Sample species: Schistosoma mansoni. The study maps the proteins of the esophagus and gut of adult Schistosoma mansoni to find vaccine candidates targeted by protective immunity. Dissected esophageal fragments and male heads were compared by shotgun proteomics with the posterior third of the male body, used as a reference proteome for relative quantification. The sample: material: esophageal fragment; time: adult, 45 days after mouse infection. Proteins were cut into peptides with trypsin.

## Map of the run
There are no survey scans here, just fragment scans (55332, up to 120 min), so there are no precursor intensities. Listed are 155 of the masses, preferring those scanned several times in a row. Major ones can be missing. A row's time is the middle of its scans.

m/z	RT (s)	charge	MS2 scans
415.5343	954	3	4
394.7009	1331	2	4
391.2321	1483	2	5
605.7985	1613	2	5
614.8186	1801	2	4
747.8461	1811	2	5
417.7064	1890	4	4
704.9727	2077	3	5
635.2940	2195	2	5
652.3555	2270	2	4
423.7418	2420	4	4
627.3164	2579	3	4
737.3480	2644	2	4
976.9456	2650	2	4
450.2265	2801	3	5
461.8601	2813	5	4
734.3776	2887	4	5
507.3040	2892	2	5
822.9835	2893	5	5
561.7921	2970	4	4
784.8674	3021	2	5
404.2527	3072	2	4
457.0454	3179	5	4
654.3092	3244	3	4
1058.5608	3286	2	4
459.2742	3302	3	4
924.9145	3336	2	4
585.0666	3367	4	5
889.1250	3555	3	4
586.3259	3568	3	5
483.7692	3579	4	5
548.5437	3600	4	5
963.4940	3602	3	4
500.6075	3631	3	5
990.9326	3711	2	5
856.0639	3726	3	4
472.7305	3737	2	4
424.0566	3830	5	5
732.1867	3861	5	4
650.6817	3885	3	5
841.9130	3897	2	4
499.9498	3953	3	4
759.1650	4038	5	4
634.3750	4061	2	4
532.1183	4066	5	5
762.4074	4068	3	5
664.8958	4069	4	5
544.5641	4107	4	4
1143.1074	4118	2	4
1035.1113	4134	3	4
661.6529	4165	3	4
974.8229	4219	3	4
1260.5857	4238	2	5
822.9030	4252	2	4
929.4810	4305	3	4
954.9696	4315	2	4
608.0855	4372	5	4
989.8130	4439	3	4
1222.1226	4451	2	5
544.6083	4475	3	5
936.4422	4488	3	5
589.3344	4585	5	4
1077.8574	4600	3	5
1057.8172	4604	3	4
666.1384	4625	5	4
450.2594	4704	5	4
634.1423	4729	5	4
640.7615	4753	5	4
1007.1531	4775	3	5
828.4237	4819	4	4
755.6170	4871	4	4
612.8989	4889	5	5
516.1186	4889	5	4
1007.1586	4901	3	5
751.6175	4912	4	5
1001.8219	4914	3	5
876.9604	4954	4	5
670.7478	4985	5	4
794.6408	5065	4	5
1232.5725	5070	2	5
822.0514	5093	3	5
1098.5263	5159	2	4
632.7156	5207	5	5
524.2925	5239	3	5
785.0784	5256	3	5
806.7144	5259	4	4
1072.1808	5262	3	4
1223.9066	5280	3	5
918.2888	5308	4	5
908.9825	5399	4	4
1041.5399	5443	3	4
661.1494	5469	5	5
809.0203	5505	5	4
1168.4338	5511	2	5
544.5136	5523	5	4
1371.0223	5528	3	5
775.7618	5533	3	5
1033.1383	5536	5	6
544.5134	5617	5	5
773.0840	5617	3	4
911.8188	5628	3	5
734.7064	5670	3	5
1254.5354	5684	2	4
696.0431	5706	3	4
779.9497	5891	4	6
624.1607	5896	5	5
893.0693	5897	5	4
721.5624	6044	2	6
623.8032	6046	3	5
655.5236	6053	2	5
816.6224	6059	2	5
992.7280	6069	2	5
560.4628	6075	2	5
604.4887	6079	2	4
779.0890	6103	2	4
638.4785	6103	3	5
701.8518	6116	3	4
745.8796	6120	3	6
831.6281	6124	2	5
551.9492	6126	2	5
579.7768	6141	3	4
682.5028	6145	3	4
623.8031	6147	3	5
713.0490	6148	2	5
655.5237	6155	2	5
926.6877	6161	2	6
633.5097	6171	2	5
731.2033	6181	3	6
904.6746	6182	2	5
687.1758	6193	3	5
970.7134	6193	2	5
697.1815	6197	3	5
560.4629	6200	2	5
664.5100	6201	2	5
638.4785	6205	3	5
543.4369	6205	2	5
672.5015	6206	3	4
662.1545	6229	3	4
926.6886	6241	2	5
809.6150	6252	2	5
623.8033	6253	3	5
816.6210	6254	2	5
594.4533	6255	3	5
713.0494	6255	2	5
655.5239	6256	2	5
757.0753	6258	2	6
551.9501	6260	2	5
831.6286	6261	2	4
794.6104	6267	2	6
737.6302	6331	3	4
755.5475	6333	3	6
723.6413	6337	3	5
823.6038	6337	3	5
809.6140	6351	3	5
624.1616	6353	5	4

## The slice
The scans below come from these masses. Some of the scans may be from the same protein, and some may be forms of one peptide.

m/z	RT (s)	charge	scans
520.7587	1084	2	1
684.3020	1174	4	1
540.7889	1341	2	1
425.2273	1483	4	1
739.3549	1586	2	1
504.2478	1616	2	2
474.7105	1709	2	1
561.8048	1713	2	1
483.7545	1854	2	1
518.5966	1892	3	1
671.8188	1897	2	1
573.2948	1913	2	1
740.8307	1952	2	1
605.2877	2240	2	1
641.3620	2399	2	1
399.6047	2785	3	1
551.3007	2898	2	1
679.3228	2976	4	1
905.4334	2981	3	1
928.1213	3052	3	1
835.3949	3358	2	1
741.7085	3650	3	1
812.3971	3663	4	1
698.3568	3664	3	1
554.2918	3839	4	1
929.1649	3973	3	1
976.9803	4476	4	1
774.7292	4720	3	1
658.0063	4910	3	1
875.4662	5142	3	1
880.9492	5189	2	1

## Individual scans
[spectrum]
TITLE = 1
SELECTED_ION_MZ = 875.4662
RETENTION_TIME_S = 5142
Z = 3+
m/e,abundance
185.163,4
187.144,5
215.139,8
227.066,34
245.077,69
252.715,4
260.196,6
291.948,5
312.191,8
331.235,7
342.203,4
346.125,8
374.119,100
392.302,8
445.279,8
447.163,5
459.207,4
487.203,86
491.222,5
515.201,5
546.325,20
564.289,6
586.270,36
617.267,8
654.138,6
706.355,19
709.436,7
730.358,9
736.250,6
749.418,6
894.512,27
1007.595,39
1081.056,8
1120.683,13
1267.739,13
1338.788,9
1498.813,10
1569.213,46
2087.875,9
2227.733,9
Assignments: 374.119 [b3], 487.203 [b4], 245.077 [b2], 1007.595 [y9], 586.270 [b5], 227.066 [b2-18], 894.512 [y8], 1120.683 [y10], 1498.813 [y13], 1338.788 [y12], 445.279 [internal AFIL], 346.125 [a3], 331.235 [y3], 709.436 [y6], 260.196 [y2], 342.203 [internal ELV], 459.207 [a4]
Shortlist:
- [Acetyl]-SDELVLLDAQC[Carbamidomethyl]AFILGQHQLALK (prob. 0.99)
Source protein: Coatomer subunit epsilon (G4VG55)

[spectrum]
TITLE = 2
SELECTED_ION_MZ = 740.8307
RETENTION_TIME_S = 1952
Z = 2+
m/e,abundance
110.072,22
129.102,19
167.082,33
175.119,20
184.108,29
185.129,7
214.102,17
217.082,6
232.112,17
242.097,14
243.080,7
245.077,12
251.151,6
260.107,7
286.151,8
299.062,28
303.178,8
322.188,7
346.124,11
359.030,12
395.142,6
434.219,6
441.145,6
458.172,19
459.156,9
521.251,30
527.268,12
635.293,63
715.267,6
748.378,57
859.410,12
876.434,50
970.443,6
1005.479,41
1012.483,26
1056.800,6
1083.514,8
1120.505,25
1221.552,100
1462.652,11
Assignments: 1221.552 [y10], 635.293 [y5], 748.378 [y6], 876.434 [y7], 1005.479 [y8], 521.251 [y4], 1120.505 [y9], 175.119 [y1], 458.172 [b4-18], 232.112 [a2], 242.097 [b2-18], 859.410 [y7-17], 245.077 [internal DE], 346.124 [internal TDE], 459.156 [b4-17], 303.178 [y2], 286.151 [y2-17], 260.107 [b2], 243.080 [b2-17], 217.082 [internal TD], 434.219 [y3], 715.267 [b6-18]
Shortlist:
- QMTDEQLNSMQR (prob. 0.99)
Source protein: V-type proton ATPase subunit G (G4VCG8)

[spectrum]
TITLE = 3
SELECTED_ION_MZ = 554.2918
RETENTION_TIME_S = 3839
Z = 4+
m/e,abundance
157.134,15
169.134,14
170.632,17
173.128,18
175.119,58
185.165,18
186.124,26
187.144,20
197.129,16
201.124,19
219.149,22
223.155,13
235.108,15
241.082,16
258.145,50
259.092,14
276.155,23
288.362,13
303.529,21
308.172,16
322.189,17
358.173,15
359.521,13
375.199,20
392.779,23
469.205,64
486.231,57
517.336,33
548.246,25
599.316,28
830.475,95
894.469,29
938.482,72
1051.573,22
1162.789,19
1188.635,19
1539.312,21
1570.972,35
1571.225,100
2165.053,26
Assignments: 938.482 [y7], 469.205 [b5-17], 486.231 [b5], 258.145 [y2-18], 517.336 [y4], 599.316 [b6], 186.124 [b2], 276.155 [y2], 1051.573 [y8], 1188.635 [y9], 308.172 [internal AVH], 235.108 [b5-17^2], 358.173 [b4]
Shortlist:
- KGGDQLQEAVHIYEELKEK (prob. 0.99)
Source protein: Coatomer subunit epsilon (G4VG55)

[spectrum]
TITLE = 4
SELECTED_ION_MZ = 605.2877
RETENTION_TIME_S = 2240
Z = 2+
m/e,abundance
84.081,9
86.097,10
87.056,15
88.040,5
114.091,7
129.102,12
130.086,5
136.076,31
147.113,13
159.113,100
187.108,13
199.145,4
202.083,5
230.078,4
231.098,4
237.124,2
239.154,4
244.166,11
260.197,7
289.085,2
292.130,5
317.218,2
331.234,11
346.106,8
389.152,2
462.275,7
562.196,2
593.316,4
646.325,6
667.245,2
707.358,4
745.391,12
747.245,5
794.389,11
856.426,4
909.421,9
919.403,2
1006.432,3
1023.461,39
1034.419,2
Assignments: 159.113 [a2], 1023.461 [y9], 87.056 [imm. N], 187.108 [b2], 147.113 [y1], 129.102 [y1-18], 794.389 [y7], 331.234 [y3], 86.097 [imm. L/I], 84.081 [imm. K-17], 909.421 [y8], 462.275 [y4], 260.197 [y2], 202.083 [internal SN], 130.086 [y1-17], 88.040 [imm. D], 230.078 [internal ND], 593.316 [y5], 707.358 [y6], 1006.432 [y9-17]
Shortlist:
- SVNDSNMMALK (prob. 0.90)
Source protein: Putative endophilin B1 (A0A3Q0KS21)

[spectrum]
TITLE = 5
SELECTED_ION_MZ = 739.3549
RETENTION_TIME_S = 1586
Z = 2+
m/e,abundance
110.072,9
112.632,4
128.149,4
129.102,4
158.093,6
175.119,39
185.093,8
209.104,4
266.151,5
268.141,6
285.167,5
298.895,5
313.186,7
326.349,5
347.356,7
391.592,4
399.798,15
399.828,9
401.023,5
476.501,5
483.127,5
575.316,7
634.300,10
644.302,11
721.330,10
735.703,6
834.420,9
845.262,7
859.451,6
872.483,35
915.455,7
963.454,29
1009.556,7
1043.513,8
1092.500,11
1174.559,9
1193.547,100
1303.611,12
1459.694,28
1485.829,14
Assignments: 1193.547 [y10], 175.119 [y1], 963.454 [y8], 1303.611 [b11], 644.302 [b5], 1092.500 [y9], 721.330 [y6], 634.300 [y5], 1174.559 [b10], 834.420 [y7], 1043.513 [b9], 915.455 [b8], 268.141 [b2-17], 158.093 [y1-17], 285.167 [b2]
Shortlist:
- QRTEELSAQMER (prob. 0.99)
Source protein: Putative endophilin B1 (A0A3Q0KS21)

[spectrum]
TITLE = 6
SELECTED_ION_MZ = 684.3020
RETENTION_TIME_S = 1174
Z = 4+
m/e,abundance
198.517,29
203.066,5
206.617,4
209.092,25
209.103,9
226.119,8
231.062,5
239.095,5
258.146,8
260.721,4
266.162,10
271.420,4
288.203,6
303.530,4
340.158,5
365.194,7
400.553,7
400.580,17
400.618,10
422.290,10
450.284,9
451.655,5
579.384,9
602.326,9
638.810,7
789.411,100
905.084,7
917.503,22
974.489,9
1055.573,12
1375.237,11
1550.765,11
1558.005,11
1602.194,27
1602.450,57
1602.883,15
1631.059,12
Assignments: -
Shortlist: unassigned

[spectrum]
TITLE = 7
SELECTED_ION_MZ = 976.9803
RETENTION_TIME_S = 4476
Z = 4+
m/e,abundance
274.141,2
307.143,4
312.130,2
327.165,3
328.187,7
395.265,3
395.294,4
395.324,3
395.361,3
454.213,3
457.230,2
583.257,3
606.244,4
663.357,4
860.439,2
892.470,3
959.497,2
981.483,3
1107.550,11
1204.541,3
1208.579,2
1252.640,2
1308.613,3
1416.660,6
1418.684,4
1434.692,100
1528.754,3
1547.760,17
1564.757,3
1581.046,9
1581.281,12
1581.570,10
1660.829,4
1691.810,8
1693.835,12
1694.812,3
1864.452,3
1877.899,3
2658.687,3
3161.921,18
Assignments: 1434.692 [y12], 1547.760 [y13], 1107.550 [y9], 328.187 [b3], 1416.660 [y12-18], 307.143 [y2], 1660.829 [y14], 454.213 [y3], 583.257 [y4], 457.230 [b4], 1208.579 [y10], 274.141 [internal SSV]
Shortlist:
- VDLESSVVNPAFDHVYATYHLLPETPSQLVEFC[Carbamidomethyl]K (prob. 0.90)
Source protein: non-specific serine/threonine protein kinase (A0A3Q0KCJ4)

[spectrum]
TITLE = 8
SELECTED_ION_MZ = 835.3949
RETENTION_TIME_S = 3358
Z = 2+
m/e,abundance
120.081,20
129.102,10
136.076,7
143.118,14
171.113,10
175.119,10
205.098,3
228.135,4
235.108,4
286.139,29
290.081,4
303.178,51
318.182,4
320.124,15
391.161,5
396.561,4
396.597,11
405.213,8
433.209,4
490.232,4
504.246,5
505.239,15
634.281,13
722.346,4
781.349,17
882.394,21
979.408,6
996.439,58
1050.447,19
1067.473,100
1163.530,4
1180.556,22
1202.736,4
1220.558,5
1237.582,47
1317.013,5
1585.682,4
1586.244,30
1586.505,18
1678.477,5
Assignments: 1067.473 [y9], 996.439 [y8], 303.178 [y2], 1237.582 [y11], 286.139 [b3], 1180.556 [y10], 882.394 [y7], 120.081 [imm. F], 1050.447 [y9-17], 781.349 [y6], 320.124 [internal DFG], 505.239 [y4], 143.118 [a2], 634.281 [y5], 171.113 [b2], 175.119 [y1], 405.213 [a4], 979.408 [y8-17], 1220.558 [y11-17], 391.161 [internal ADFG], 318.182 [internal FGL], 433.209 [b4], 1163.530 [y10-17], 490.232 [b5], 205.098 [internal FG]
Shortlist:
- VADFGLANTFESDQR (prob. 0.99)
Source protein: non-specific serine/threonine protein kinase (A0A3Q0KCJ4)

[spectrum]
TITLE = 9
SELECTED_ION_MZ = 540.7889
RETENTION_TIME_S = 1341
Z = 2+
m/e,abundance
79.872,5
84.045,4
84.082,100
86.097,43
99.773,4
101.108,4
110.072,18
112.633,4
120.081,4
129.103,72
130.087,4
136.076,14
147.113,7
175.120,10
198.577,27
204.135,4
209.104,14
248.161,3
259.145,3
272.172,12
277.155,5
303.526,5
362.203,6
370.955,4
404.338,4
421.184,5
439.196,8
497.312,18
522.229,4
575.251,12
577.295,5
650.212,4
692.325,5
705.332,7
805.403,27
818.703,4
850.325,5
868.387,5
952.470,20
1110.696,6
Assignments: 84.082 [imm. K-17], 129.103 [y1-18], 86.097 [imm. L/I], 805.403 [y7], 952.470 [y8], 147.113 [y1], 362.203 [y3], 577.295 [y5], 692.325 [y6], 101.108 [a1], 130.087 [y1-17], 120.081 [imm. F], 248.161 [y2], 259.145 [b2-17]
Shortlist:
- KFLDNTNTK (prob. 0.99)
Source protein: Putative endophilin B1 (A0A3Q0KS21)

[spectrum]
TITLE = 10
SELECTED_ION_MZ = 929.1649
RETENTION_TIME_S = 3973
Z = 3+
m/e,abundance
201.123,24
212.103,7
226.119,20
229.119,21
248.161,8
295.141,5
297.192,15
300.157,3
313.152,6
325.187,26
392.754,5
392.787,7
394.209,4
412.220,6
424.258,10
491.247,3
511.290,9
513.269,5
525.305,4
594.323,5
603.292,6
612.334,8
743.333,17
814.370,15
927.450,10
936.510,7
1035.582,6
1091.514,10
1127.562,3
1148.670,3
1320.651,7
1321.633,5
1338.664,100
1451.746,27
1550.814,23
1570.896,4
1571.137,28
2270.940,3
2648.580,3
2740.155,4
Assignments: 1338.664 [y12], 1451.746 [y13], 325.187 [internal LPN], 201.123 [a2], 1550.814 [y14], 229.119 [b2], 226.119 [internal APG], 743.333 [y6], 814.370 [y7], 927.450 [y8], 424.258 [internal VLPN], 511.290 [internal PGAVVS], 248.161 [y2], 212.103 [internal PN], 1320.651 [y12-18], 313.152 [internal PNT], 412.220 [internal LPNS], 295.141 [internal PNT-18], 1321.633 [y12-17], 525.305 [internal PNTIV], 491.247 [y4], 1127.562 [y10], 300.157 [b3]
Shortlist:
- DLAPGAVVSPNTIVLPNSLLAHDQDTK (prob. 0.90)
Source protein: non-specific serine/threonine protein kinase (A0A3Q0KCJ4)

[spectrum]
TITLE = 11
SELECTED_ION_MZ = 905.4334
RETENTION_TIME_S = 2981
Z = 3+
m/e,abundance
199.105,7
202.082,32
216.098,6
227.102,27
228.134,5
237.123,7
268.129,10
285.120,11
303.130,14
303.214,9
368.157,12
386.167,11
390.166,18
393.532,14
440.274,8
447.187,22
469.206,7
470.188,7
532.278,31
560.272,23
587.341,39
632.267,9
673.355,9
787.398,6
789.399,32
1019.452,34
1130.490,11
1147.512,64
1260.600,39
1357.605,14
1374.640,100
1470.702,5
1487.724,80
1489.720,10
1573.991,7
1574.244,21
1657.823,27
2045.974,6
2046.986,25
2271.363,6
Assignments: 1374.640 [y11], 1487.724 [y12], 1147.512 [y9], 587.341 [y4], 1260.600 [y10], 1019.452 [y8], 202.082 [b2], 789.399 [y6], 227.102 [internal PE], 1657.823 [y14], 2046.986 [y17], 560.272 [internal PEYGI], 447.187 [internal PEYG], 390.166 [internal YPE], 303.130 [b3], 1357.605 [y11-17], 285.120 [b3-18], 1130.490 [y9-17], 386.167 [b4-18], 673.355 [internal PEYGII], 303.214 [y2], 440.274 [y3], 216.098 [internal NT], 228.134 [internal IN], 1470.702 [y12-17]
Shortlist:
- SNTTTYPEYGIINIQDDSDFHKR (prob. 0.99)
Source protein: Mitochondrial thioredoxin (Q58HK3)

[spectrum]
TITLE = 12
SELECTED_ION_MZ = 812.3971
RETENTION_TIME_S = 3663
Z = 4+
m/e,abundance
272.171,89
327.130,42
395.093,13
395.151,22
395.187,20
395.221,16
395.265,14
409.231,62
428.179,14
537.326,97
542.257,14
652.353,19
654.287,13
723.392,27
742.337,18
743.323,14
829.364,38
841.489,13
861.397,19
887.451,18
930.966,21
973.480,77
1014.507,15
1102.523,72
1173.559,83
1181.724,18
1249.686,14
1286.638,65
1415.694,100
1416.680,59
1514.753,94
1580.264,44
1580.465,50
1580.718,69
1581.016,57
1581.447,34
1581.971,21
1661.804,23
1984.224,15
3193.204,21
Assignments: 1415.694 [y12], 537.326 [y4], 1514.753 [y13], 272.171 [y2], 1173.559 [y10], 973.480 [y8], 1102.523 [y9], 1286.638 [y11], 409.231 [y3], 1580.264 [y29^2], 327.130 [internal PDN], 829.364 [b9-18], 723.392 [y6], 1661.804 [y14], 652.353 [y5], 742.337 [b8-18], 428.179 [internal TPDN], 743.323 [b8-17], 542.257 [b6-18]
Shortlist:
- SITGNSAESITPDNPTFVELAESYADKHPR (prob. 0.90)
Source protein: Carboxypeptidase N catalytic chain (A0A3Q0KU19)

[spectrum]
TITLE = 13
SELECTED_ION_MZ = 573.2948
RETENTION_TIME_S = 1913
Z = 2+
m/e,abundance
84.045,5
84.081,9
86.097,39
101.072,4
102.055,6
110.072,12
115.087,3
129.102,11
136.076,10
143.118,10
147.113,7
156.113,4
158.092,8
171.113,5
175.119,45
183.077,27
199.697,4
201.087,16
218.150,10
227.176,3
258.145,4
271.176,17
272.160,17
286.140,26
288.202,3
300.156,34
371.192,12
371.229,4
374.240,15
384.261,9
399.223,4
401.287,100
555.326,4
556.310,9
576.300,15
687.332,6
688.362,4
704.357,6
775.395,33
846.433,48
Assignments: 846.433 [y9], 300.156 [b3], 775.395 [y8], 183.077 [b2-18], 272.160 [a3], 201.087 [b2], 374.240 [y4], 576.300 [y6], 371.192 [b4], 129.102 [y1-18], 143.118 [internal AV-28], 218.150 [y2], 84.081 [imm. K-17], 147.113 [y1], 704.357 [y7], 102.055 [a1], 687.332 [y7-17], 171.113 [internal AV], 84.045 [imm. Q-17], 101.072 [imm. Q]
Shortlist:
- [Acetyl]-SAVAAQSDGVAK (prob. 0.99)
Source protein: V-type proton ATPase subunit G (G4VCG8)

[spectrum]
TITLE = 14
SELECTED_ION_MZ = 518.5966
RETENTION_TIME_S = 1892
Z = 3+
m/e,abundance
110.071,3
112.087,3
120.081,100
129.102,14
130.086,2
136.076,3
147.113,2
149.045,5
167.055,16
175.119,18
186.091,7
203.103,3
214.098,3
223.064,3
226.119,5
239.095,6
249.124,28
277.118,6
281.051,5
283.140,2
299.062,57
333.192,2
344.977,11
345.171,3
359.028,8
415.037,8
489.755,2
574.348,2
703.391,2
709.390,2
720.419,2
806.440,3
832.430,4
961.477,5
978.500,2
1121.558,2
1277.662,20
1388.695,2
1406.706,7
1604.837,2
Assignments: 120.081 [imm. F], 249.124 [a2], 1277.662 [y10], 175.119 [y1], 1406.706 [y11], 277.118 [b2], 961.477 [y7-17], 832.430 [y6-17], 112.087 [imm. R-17], 489.755 [y7^2], 574.348 [y4-17], 1388.695 [y11-18], 703.391 [y5-17], 720.419 [y5], 978.500 [y7]
Shortlist:
- FEGNKEEEFIRR (prob. 0.90)
Source protein: Mitochondrial thioredoxin (Q58HK3)

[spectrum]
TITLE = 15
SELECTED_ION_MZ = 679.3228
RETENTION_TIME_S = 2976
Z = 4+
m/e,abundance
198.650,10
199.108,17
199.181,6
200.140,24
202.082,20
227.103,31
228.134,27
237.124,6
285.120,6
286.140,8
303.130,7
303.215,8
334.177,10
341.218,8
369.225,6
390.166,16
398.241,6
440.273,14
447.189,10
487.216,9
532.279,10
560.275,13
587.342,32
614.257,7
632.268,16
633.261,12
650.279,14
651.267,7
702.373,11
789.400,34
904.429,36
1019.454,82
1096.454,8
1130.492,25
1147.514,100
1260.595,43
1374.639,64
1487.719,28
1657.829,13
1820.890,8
The same neutral mass as scan 11, in a different charge state and at about the same time. Shared peaks include that scan's y4, y6, y8, y9, y10, y11, y12 and y14.
Assignments: 1147.514 [y9], 1019.454 [y8], 1374.639 [y11], 1260.595 [y10], 904.429 [y7], 789.400 [y6], 587.342 [y4], 227.103 [internal PE], 1487.719 [y12], 228.134 [internal IN], 1130.492 [y9-17], 200.140 [internal IN-28], 202.082 [b2], 199.108 [internal PE-28], 390.166 [internal YPE], 440.273 [y3], 650.279 [b6-18], 560.275 [internal PEYGI], 1657.829 [y14], 702.373 [y5], 447.189 [internal PEYG], 334.177 [internal YGI], 487.216 [b5-18], 303.215 [y2], 341.218 [internal IIN], 1820.890 [y15], 1096.454 [b10-18], 651.267 [b6-17], 303.130 [b3], 398.241 [internal GIIN], 285.120 [b3-18]
Shortlist:
- SNTTTYPEYGIINIQDDSDFHKR (prob. 0.99)
Source protein: Mitochondrial thioredoxin (Q58HK3)

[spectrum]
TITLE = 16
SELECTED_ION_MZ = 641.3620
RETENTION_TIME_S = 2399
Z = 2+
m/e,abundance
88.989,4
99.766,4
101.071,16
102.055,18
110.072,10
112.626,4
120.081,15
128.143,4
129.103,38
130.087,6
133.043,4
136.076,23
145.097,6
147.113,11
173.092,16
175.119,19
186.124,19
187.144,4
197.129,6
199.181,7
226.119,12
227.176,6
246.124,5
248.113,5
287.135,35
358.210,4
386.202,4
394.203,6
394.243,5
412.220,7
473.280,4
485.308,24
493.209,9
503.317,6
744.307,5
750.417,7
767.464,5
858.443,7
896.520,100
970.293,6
Assignments: 896.520 [y8], 129.103 [y1-18], 287.135 [b3], 485.308 [y4], 101.071 [imm. Q], 173.092 [b2], 226.119 [internal PQ], 147.113 [y1], 412.220 [internal PSLN], 130.087 [y1-17], 197.129 [internal VP], 145.097 [a2], 386.202 [b4], 358.210 [a4]
Shortlist:
- TANVPSLNPQIK (prob. 0.90)
Source protein: non-specific serine/threonine protein kinase (A0A3Q0KCJ4)

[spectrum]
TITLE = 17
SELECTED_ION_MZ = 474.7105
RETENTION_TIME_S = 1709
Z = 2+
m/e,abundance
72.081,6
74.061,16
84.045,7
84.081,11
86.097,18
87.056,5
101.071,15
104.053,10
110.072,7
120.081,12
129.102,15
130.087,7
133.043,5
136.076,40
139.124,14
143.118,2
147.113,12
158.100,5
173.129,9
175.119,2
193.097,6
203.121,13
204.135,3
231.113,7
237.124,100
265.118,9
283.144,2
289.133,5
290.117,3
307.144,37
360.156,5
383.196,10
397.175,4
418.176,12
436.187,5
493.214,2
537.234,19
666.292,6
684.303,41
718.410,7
Assignments: 237.124 [a2], 684.303 [y5], 136.076 [imm. Y], 307.144 [y2], 537.234 [y4], 74.061 [a1], 129.102 [y1-18], 147.113 [y1], 120.081 [imm. F], 418.176 [y3-18], 84.081 [imm. K-17], 265.118 [b2], 84.045 [imm. E-18], 130.087 [y1-17], 666.292 [y5-18], 289.133 [y2-18], 133.043 [imm. C(cam)], 436.187 [y3], 290.117 [y2-17]
Shortlist:
- TYFTEC[Carbamidomethyl]K (prob. 0.99)
Source protein: Putative endophilin B1 (A0A3Q0KS21)

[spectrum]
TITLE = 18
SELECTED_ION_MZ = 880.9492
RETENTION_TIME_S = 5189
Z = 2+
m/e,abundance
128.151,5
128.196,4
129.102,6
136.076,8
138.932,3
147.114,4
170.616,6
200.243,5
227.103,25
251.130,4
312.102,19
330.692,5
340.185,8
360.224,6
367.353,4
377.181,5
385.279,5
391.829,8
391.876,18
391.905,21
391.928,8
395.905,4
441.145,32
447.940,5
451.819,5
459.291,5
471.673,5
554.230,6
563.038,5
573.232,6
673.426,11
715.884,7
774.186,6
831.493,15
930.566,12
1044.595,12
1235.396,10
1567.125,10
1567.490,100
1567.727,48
Assignments: 441.145 [b4], 312.102 [b3], 831.493 [y8], 1044.595 [y10], 930.566 [y9], 673.426 [y6], 340.185 [internal PEL], 136.076 [imm. Y], 554.230 [b5], 129.102 [y1-18], 360.224 [y3], 377.181 [internal YNV], 459.291 [y4], 147.114 [y1]
Shortlist:
- C[Pyro-carbamidomethyl]APELYNVASTLVNVK (prob. 0.70)
Source protein: non-specific serine/threonine protein kinase (A0A3Q0KCJ4), if the peptide is right

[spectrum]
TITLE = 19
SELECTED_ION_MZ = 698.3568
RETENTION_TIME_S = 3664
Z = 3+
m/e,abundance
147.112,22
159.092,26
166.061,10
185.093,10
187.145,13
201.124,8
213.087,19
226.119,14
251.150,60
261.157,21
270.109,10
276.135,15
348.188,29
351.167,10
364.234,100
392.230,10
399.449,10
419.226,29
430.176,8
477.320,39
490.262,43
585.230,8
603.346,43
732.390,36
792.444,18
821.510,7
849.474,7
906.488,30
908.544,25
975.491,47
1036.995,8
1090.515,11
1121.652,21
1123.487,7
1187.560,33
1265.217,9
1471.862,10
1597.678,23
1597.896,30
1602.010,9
Assignments: 364.234 [b3], 251.150 [b2], 975.491 [y9], 603.346 [y6], 490.262 [y5], 477.320 [b4], 732.390 [y7], 1187.560 [y11], 906.488 [b8], 348.188 [y3], 419.226 [y4], 159.092 [imm. W], 147.112 [y1], 261.157 [y2], 213.087 [internal PD], 792.444 [b7], 1090.515 [y10], 270.109 [internal PDG], 185.093 [internal PS], 585.230 [internal PDGWE], 430.176 [internal PSMN]
Shortlist:
- IHILPSMNPDGWEIAASNK (prob. 0.99)
Source protein: Carboxypeptidase N catalytic chain (A0A3Q0KU19)

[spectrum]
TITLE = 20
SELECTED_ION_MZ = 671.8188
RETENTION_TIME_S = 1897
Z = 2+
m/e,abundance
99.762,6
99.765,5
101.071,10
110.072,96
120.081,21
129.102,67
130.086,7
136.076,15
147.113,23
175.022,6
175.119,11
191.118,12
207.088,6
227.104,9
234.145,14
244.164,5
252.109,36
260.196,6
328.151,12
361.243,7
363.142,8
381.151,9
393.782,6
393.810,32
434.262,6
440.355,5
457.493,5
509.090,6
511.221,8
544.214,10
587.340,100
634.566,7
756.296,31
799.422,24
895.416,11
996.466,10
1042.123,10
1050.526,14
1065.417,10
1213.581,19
Assignments: 587.340 [y5], 110.072 [imm. H], 129.102 [y1-18], 252.109 [b2], 756.296 [b6], 799.422 [y7], 147.113 [y1], 136.076 [imm. Y], 328.151 [internal PET], 544.214 [b4], 1065.417 [b9-18], 381.151 [b3], 227.104 [internal PE], 363.142 [b3-18], 130.086 [y1-17], 361.243 [y3], 260.196 [y2]
Shortlist:
- HNEYPDPETLK (prob. 0.99)
Source protein: Putative endophilin B1 (A0A3Q0KS21)

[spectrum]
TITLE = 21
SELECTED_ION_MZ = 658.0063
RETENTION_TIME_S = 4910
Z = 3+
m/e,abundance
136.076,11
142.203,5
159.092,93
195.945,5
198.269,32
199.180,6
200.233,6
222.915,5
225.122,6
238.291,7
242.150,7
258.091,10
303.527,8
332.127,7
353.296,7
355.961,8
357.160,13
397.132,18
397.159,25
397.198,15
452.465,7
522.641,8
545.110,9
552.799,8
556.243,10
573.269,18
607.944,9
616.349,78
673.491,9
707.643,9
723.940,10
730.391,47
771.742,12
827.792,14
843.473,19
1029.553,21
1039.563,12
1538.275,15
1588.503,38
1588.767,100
Assignments: 159.092 [imm. W], 616.349 [y5], 730.391 [y6], 1029.553 [y8], 843.473 [y7], 573.269 [b5], 357.160 [internal PC[Carbamidomethyl]V], 556.243 [b5-17], 332.127 [internal MEA], 242.150 [b2], 225.122 [b2-17]
Shortlist:
- QIMEAIEQWINPC[Carbamidomethyl]VLK (prob. 0.90)
Source protein: Putative endophilin B1 (A0A3Q0KS21)

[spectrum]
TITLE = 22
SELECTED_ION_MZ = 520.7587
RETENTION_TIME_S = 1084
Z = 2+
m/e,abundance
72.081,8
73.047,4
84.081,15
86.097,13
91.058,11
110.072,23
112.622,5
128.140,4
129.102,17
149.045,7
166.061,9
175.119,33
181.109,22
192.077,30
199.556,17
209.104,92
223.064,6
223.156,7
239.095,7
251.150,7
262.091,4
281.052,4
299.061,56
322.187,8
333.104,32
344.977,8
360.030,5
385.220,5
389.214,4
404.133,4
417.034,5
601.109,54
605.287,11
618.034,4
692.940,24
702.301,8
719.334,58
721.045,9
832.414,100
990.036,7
Assignments: 832.414 [y7], 209.104 [b2], 719.334 [y6], 175.119 [y1], 110.072 [imm. H], 181.109 [a2], 86.097 [imm. L/I], 605.287 [y5], 72.081 [imm. V], 702.301 [y6-17], 322.187 [b3], 223.156 [internal HL-28], 251.150 [internal HL], 389.214 [y3]
Shortlist:
- AHLNSEVDR (prob. 0.99)
Source protein: cysteine--tRNA ligase (A0A3Q0KSS9)

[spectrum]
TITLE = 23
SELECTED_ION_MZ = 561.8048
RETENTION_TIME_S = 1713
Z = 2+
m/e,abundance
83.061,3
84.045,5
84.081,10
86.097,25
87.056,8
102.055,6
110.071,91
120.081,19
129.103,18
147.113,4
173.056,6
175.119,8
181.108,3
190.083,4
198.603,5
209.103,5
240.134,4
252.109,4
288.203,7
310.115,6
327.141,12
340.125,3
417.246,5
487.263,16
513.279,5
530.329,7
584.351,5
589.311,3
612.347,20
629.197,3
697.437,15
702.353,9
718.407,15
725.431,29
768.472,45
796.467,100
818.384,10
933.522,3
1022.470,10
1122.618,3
Assignments: 796.467 [b7], 110.071 [imm. H], 768.472 [a7], 725.431 [b6], 86.097 [imm. L/I], 612.347 [b5], 697.437 [a6], 327.141 [y3], 87.056 [imm. N], 102.055 [imm. E], 173.056 [y2-17], 310.115 [y3-17], 84.045 [imm. E-18], 513.279 [b4], 209.103 [internal AH], 584.351 [a5], 190.083 [y2], 252.109 [internal HN], 933.522 [b8], 181.108 [internal AH-28]
Shortlist:
- RIENVLAHNG (prob. 0.99)
Source protein: Mitochondrial thioredoxin (Q58HK3)

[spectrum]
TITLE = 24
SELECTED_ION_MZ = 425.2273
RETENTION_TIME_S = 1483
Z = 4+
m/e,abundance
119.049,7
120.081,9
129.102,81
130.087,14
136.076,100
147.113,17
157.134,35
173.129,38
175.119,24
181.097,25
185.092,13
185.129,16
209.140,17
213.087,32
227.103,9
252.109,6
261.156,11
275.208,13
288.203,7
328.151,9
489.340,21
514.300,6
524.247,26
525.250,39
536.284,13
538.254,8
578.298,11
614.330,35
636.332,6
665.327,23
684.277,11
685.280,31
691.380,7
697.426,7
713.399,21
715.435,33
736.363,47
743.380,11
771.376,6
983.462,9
Assignments: 136.076 [imm. Y], 129.102 [y1-18], 715.435 [y6], 489.340 [y4], 147.113 [y1], 130.087 [y1-17], 275.208 [y2], 743.380 [a6], 328.151 [internal PET], 983.462 [b8], 697.426 [y6-18], 771.376 [b6]
Shortlist:
- VKHNEYPDPETLKK (prob. 0.90)
Source protein: Putative endophilin B1 (A0A3Q0KS21)

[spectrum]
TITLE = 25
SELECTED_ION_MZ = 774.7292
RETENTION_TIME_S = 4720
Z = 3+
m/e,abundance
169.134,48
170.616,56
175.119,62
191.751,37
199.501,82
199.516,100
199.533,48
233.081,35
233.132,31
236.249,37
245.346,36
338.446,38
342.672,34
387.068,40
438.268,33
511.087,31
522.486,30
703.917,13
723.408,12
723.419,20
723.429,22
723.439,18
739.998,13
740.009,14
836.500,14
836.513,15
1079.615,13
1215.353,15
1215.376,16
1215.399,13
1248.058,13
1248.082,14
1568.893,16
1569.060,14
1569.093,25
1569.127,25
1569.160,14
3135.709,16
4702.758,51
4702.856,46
Assignments: -
Shortlist: no confident match

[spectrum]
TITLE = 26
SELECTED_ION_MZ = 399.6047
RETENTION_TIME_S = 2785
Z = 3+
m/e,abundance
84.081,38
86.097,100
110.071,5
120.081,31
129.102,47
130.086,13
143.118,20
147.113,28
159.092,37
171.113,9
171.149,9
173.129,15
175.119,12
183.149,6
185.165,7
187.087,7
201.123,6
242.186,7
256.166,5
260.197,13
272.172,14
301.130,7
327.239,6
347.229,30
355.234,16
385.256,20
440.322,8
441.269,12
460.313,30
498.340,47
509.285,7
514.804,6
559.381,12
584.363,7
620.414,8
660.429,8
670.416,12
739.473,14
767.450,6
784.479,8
Assignments: 86.097 [imm. L/I], 129.102 [y1-18], 84.081 [imm. K-17], 347.229 [y3], 460.313 [y4], 147.113 [y1], 739.473 [y7-18], 260.197 [y2], 130.086 [y1-17], 559.381 [y5], 440.322 [b4], 660.429 [y6], 620.414 [b6-18], 242.186 [b2], 327.239 [internal KVV]
Shortlist:
- IKVVPTVISIK (prob. 0.99)
Source protein: Mitochondrial thioredoxin (Q58HK3)

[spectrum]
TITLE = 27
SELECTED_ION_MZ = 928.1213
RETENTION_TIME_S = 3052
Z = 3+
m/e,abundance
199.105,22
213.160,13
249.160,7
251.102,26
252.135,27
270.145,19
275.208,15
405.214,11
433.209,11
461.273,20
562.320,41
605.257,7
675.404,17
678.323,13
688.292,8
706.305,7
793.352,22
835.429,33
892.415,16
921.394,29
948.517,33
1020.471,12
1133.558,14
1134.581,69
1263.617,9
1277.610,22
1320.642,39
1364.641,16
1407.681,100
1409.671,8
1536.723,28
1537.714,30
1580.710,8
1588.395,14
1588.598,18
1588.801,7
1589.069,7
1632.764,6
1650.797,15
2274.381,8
Assignments: 1407.681 [y13], 1134.581 [y10], 562.320 [y5], 1320.642 [y12], 835.429 [y7], 948.517 [y8], 1537.714 [y14 M+1], 1536.723 [y14], 252.135 [internal PTA-18], 461.273 [y4], 270.145 [internal PTA], 675.404 [y6], 275.208 [y2], 1133.558 [b11], 213.160 [b2], 433.209 [internal PTAY], 1263.617 [y11], 605.257 [internal PTAYGD]
Shortlist:
- LVPTAYGDTSQLESGEGELC[Carbamidomethyl]ITGEKK (prob. 0.99)
Source protein: cysteine--tRNA ligase (A0A3Q0KSS9)

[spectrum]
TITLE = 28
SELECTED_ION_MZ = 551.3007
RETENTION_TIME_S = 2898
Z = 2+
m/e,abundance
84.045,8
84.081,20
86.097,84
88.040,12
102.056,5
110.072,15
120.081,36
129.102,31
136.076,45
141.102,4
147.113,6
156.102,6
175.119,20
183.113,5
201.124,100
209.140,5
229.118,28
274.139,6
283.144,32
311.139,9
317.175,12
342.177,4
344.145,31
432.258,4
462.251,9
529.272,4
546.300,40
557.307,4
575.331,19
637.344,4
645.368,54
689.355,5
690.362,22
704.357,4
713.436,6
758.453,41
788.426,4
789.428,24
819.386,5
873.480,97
Assignments: 201.124 [a2], 873.480 [y8], 86.097 [imm. L/I], 645.368 [y6], 758.453 [y7], 546.300 [y5], 344.145 [b3], 229.118 [b2], 175.119 [y1], 88.040 [a1], 529.272 [y5-17], 432.258 [y4]
Shortlist:
- DIDLVNSGIR (prob. 0.99)
Source protein: cysteine--tRNA ligase (A0A3Q0KSS9)

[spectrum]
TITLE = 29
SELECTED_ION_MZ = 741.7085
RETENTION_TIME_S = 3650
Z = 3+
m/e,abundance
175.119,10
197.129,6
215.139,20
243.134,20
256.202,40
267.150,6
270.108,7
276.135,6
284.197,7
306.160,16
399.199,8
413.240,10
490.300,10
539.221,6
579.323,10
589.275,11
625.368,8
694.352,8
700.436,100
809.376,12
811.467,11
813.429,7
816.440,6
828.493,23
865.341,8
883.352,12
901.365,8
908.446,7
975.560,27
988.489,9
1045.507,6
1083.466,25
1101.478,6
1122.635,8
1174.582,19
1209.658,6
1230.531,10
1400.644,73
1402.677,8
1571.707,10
Assignments: 700.436 [y6], 975.560 [y8], 1083.466 [b11-18], 828.493 [y7], 215.139 [internal LT], 883.352 [b9-18], 811.467 [y7-17], 175.119 [y1], 490.300 [y4], 1230.531 [b12-18], 901.365 [b9], 1122.635 [y9], 197.129 [internal LT-18], 539.221 [b5], 276.135 [internal FQ], 1101.478 [b11], 1209.658 [y10]
Shortlist:
- TGDHQSTSSLSFFQPLTITR (prob. 0.90)
Source protein: Gamma-tubulin complex component (A0A3Q0KR52)
Probably co-isolated: ELVPGDIVEVSVGDKVPADMR, 3+, precursor 742.39. Ions: 243.134 [b2], 306.160 [y2], 589.275 [y5], 816.440 [y7], 988.489 [y9], 1174.582 [y11]

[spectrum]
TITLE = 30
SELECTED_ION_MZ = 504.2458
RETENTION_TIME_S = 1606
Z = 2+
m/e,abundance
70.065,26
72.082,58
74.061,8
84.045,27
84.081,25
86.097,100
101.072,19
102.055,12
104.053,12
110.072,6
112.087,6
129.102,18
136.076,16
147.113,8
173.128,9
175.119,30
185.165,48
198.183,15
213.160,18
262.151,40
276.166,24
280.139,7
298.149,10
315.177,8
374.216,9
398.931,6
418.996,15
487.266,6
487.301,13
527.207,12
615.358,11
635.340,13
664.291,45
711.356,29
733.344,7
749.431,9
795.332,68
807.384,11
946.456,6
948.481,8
Assignments: 86.097 [imm. L/I], 795.332 [y7], 72.082 [imm. V], 185.165 [a2], 664.291 [y6], 262.151 [y2], 175.119 [y1], 84.045 [imm. E-18], 213.160 [b2], 104.053 [imm. M], 102.055 [imm. E], 112.087 [imm. R-17]
Shortlist:
- VLMSEADSR (prob. 0.98)
Source protein: cysteine--tRNA ligase (A0A3Q0KSS9)

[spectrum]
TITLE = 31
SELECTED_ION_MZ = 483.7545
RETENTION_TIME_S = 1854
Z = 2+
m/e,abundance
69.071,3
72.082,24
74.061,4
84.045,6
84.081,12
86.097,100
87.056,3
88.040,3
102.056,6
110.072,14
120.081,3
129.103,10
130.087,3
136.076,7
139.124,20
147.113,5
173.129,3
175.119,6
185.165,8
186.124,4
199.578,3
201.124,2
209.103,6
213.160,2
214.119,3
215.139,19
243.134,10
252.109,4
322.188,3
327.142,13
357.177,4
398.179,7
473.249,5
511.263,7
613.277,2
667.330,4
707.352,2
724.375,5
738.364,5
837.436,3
Assignments: 86.097 [imm. L/I], 72.082 [imm. V], 215.139 [a2], 110.072 [imm. H], 327.142 [y3], 243.134 [b2], 185.165 [internal VL-28], 398.179 [y4], 511.263 [y5], 209.103 [internal AH], 84.045 [imm. E-18], 102.056 [imm. E], 724.375 [y7], 357.177 [b3], 186.124 [internal NV-28], 252.109 [internal HN], 214.119 [internal NV], 87.056 [imm. N], 322.188 [internal LAH], 213.160 [internal VL], 707.352 [y7-17]
Shortlist:
- IENVLAHNG (prob. 0.99)
Source protein: Mitochondrial thioredoxin (Q58HK3)

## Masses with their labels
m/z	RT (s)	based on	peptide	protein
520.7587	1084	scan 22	AHLNSEVDR	cysteine--tRNA ligase (A0A3Q0KSS9)
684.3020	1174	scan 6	no label	-
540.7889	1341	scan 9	KFLDNTNTK	Putative endophilin B1 (A0A3Q0KS21)
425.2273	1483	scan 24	VKHNEYPDPETLKK	Putative endophilin B1 (A0A3Q0KS21)
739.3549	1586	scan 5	QRTEELSAQMER	Putative endophilin B1 (A0A3Q0KS21)
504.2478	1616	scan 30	VLMSEADSR	cysteine--tRNA ligase (A0A3Q0KSS9)
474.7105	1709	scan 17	TYFTEC[Carbamidomethyl]K	Putative endophilin B1 (A0A3Q0KS21)
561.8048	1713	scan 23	RIENVLAHNG	Mitochondrial thioredoxin (Q58HK3)
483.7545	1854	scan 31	IENVLAHNG	Mitochondrial thioredoxin (Q58HK3)
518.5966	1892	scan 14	FEGNKEEEFIRR	Mitochondrial thioredoxin (Q58HK3)
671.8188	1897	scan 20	HNEYPDPETLK	Putative endophilin B1 (A0A3Q0KS21)
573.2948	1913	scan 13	[Acetyl]-SAVAAQSDGVAK	V-type proton ATPase subunit G (G4VCG8)
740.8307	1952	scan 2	QMTDEQLNSMQR	V-type proton ATPase subunit G (G4VCG8)
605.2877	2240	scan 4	SVNDSNMMALK	Putative endophilin B1 (A0A3Q0KS21)
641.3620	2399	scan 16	TANVPSLNPQIK	non-specific serine/threonine protein kinase (A0A3Q0KCJ4)
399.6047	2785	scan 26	IKVVPTVISIK	Mitochondrial thioredoxin (Q58HK3)
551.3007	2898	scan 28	DIDLVNSGIR	cysteine--tRNA ligase (A0A3Q0KSS9)
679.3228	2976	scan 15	SNTTTYPEYGIINIQDDSDFHKR	Mitochondrial thioredoxin (Q58HK3)
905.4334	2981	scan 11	SNTTTYPEYGIINIQDDSDFHKR	Mitochondrial thioredoxin (Q58HK3)
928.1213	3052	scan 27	LVPTAYGDTSQLESGEGELC[Carbamidomethyl]ITGEKK	cysteine--tRNA ligase (A0A3Q0KSS9)
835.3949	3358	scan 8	VADFGLANTFESDQR	non-specific serine/threonine protein kinase (A0A3Q0KCJ4)
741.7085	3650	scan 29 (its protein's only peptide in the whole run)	TGDHQSTSSLSFFQPLTITR	Gamma-tubulin complex component (A0A3Q0KR52) (rests on one peptide)
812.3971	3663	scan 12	SITGNSAESITPDNPTFVELAESYADKHPR	Carboxypeptidase N catalytic chain (A0A3Q0KU19)
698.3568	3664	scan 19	IHILPSMNPDGWEIAASNK	Carboxypeptidase N catalytic chain (A0A3Q0KU19)
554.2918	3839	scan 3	KGGDQLQEAVHIYEELKEK	Coatomer subunit epsilon (G4VG55)
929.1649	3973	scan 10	DLAPGAVVSPNTIVLPNSLLAHDQDTK	non-specific serine/threonine protein kinase (A0A3Q0KCJ4)
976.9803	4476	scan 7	VDLESSVVNPAFDHVYATYHLLPETPSQLVEFC[Carbamidomethyl]K	non-specific serine/threonine protein kinase (A0A3Q0KCJ4)
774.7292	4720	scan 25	no label	-
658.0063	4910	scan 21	QIMEAIEQWINPC[Carbamidomethyl]VLK	Putative endophilin B1 (A0A3Q0KS21)
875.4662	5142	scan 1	[Acetyl]-SDELVLLDAQC[Carbamidomethyl]AFILGQHQLALK	Coatomer subunit epsilon (G4VG55)
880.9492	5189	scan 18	C[Pyro-carbamidomethyl]APELYNVASTLVNVK (uncertain)	non-specific serine/threonine protein kinase (A0A3Q0KCJ4), if the peptide is right

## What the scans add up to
- Scans 1 and 3: 2 peptides of Coatomer subunit epsilon (G4VG55). These scans cover residues 2-24 and 181-199 of its 298 residues.
- Scans 2 and 13: 2 peptides of V-type proton ATPase subunit G (G4VCG8). These scans cover residues 2-13 and 78-89 of its 124 residues.
- Scans 4, 5, 9, 17, 20, 21 and 24: 7 peptides of Putative endophilin B1 (A0A3Q0KS21). These scans cover residues 3-11, 51-66, 180-193, 217-227 and 235-253 of its 255 residues.
- Scans 7, 8, 10 and 16: 4 peptides of non-specific serine/threonine protein kinase (A0A3Q0KCJ4). These scans cover residues 225-239, 376-436 and 796-807 of its 1024 residues. Scan 18 may belong here too.
- Scans 11, 14, 15, 23, 26 and 31: 5 peptides of Mitochondrial thioredoxin (Q58HK3). These scans cover residues 29-51, 108-118 and 126-147 of its 147 residues.
- Scans 12 and 19: 2 peptides of Carboxypeptidase N catalytic chain (A0A3Q0KU19). These scans cover residues 128-146 and 231-260 of its 492 residues.
- Scans 22, 27, 28 and 30: 4 peptides of cysteine--tRNA ligase (A0A3Q0KSS9). These scans cover residues 174-182, 302-327, 533-541 and 757-766 of its 880 residues.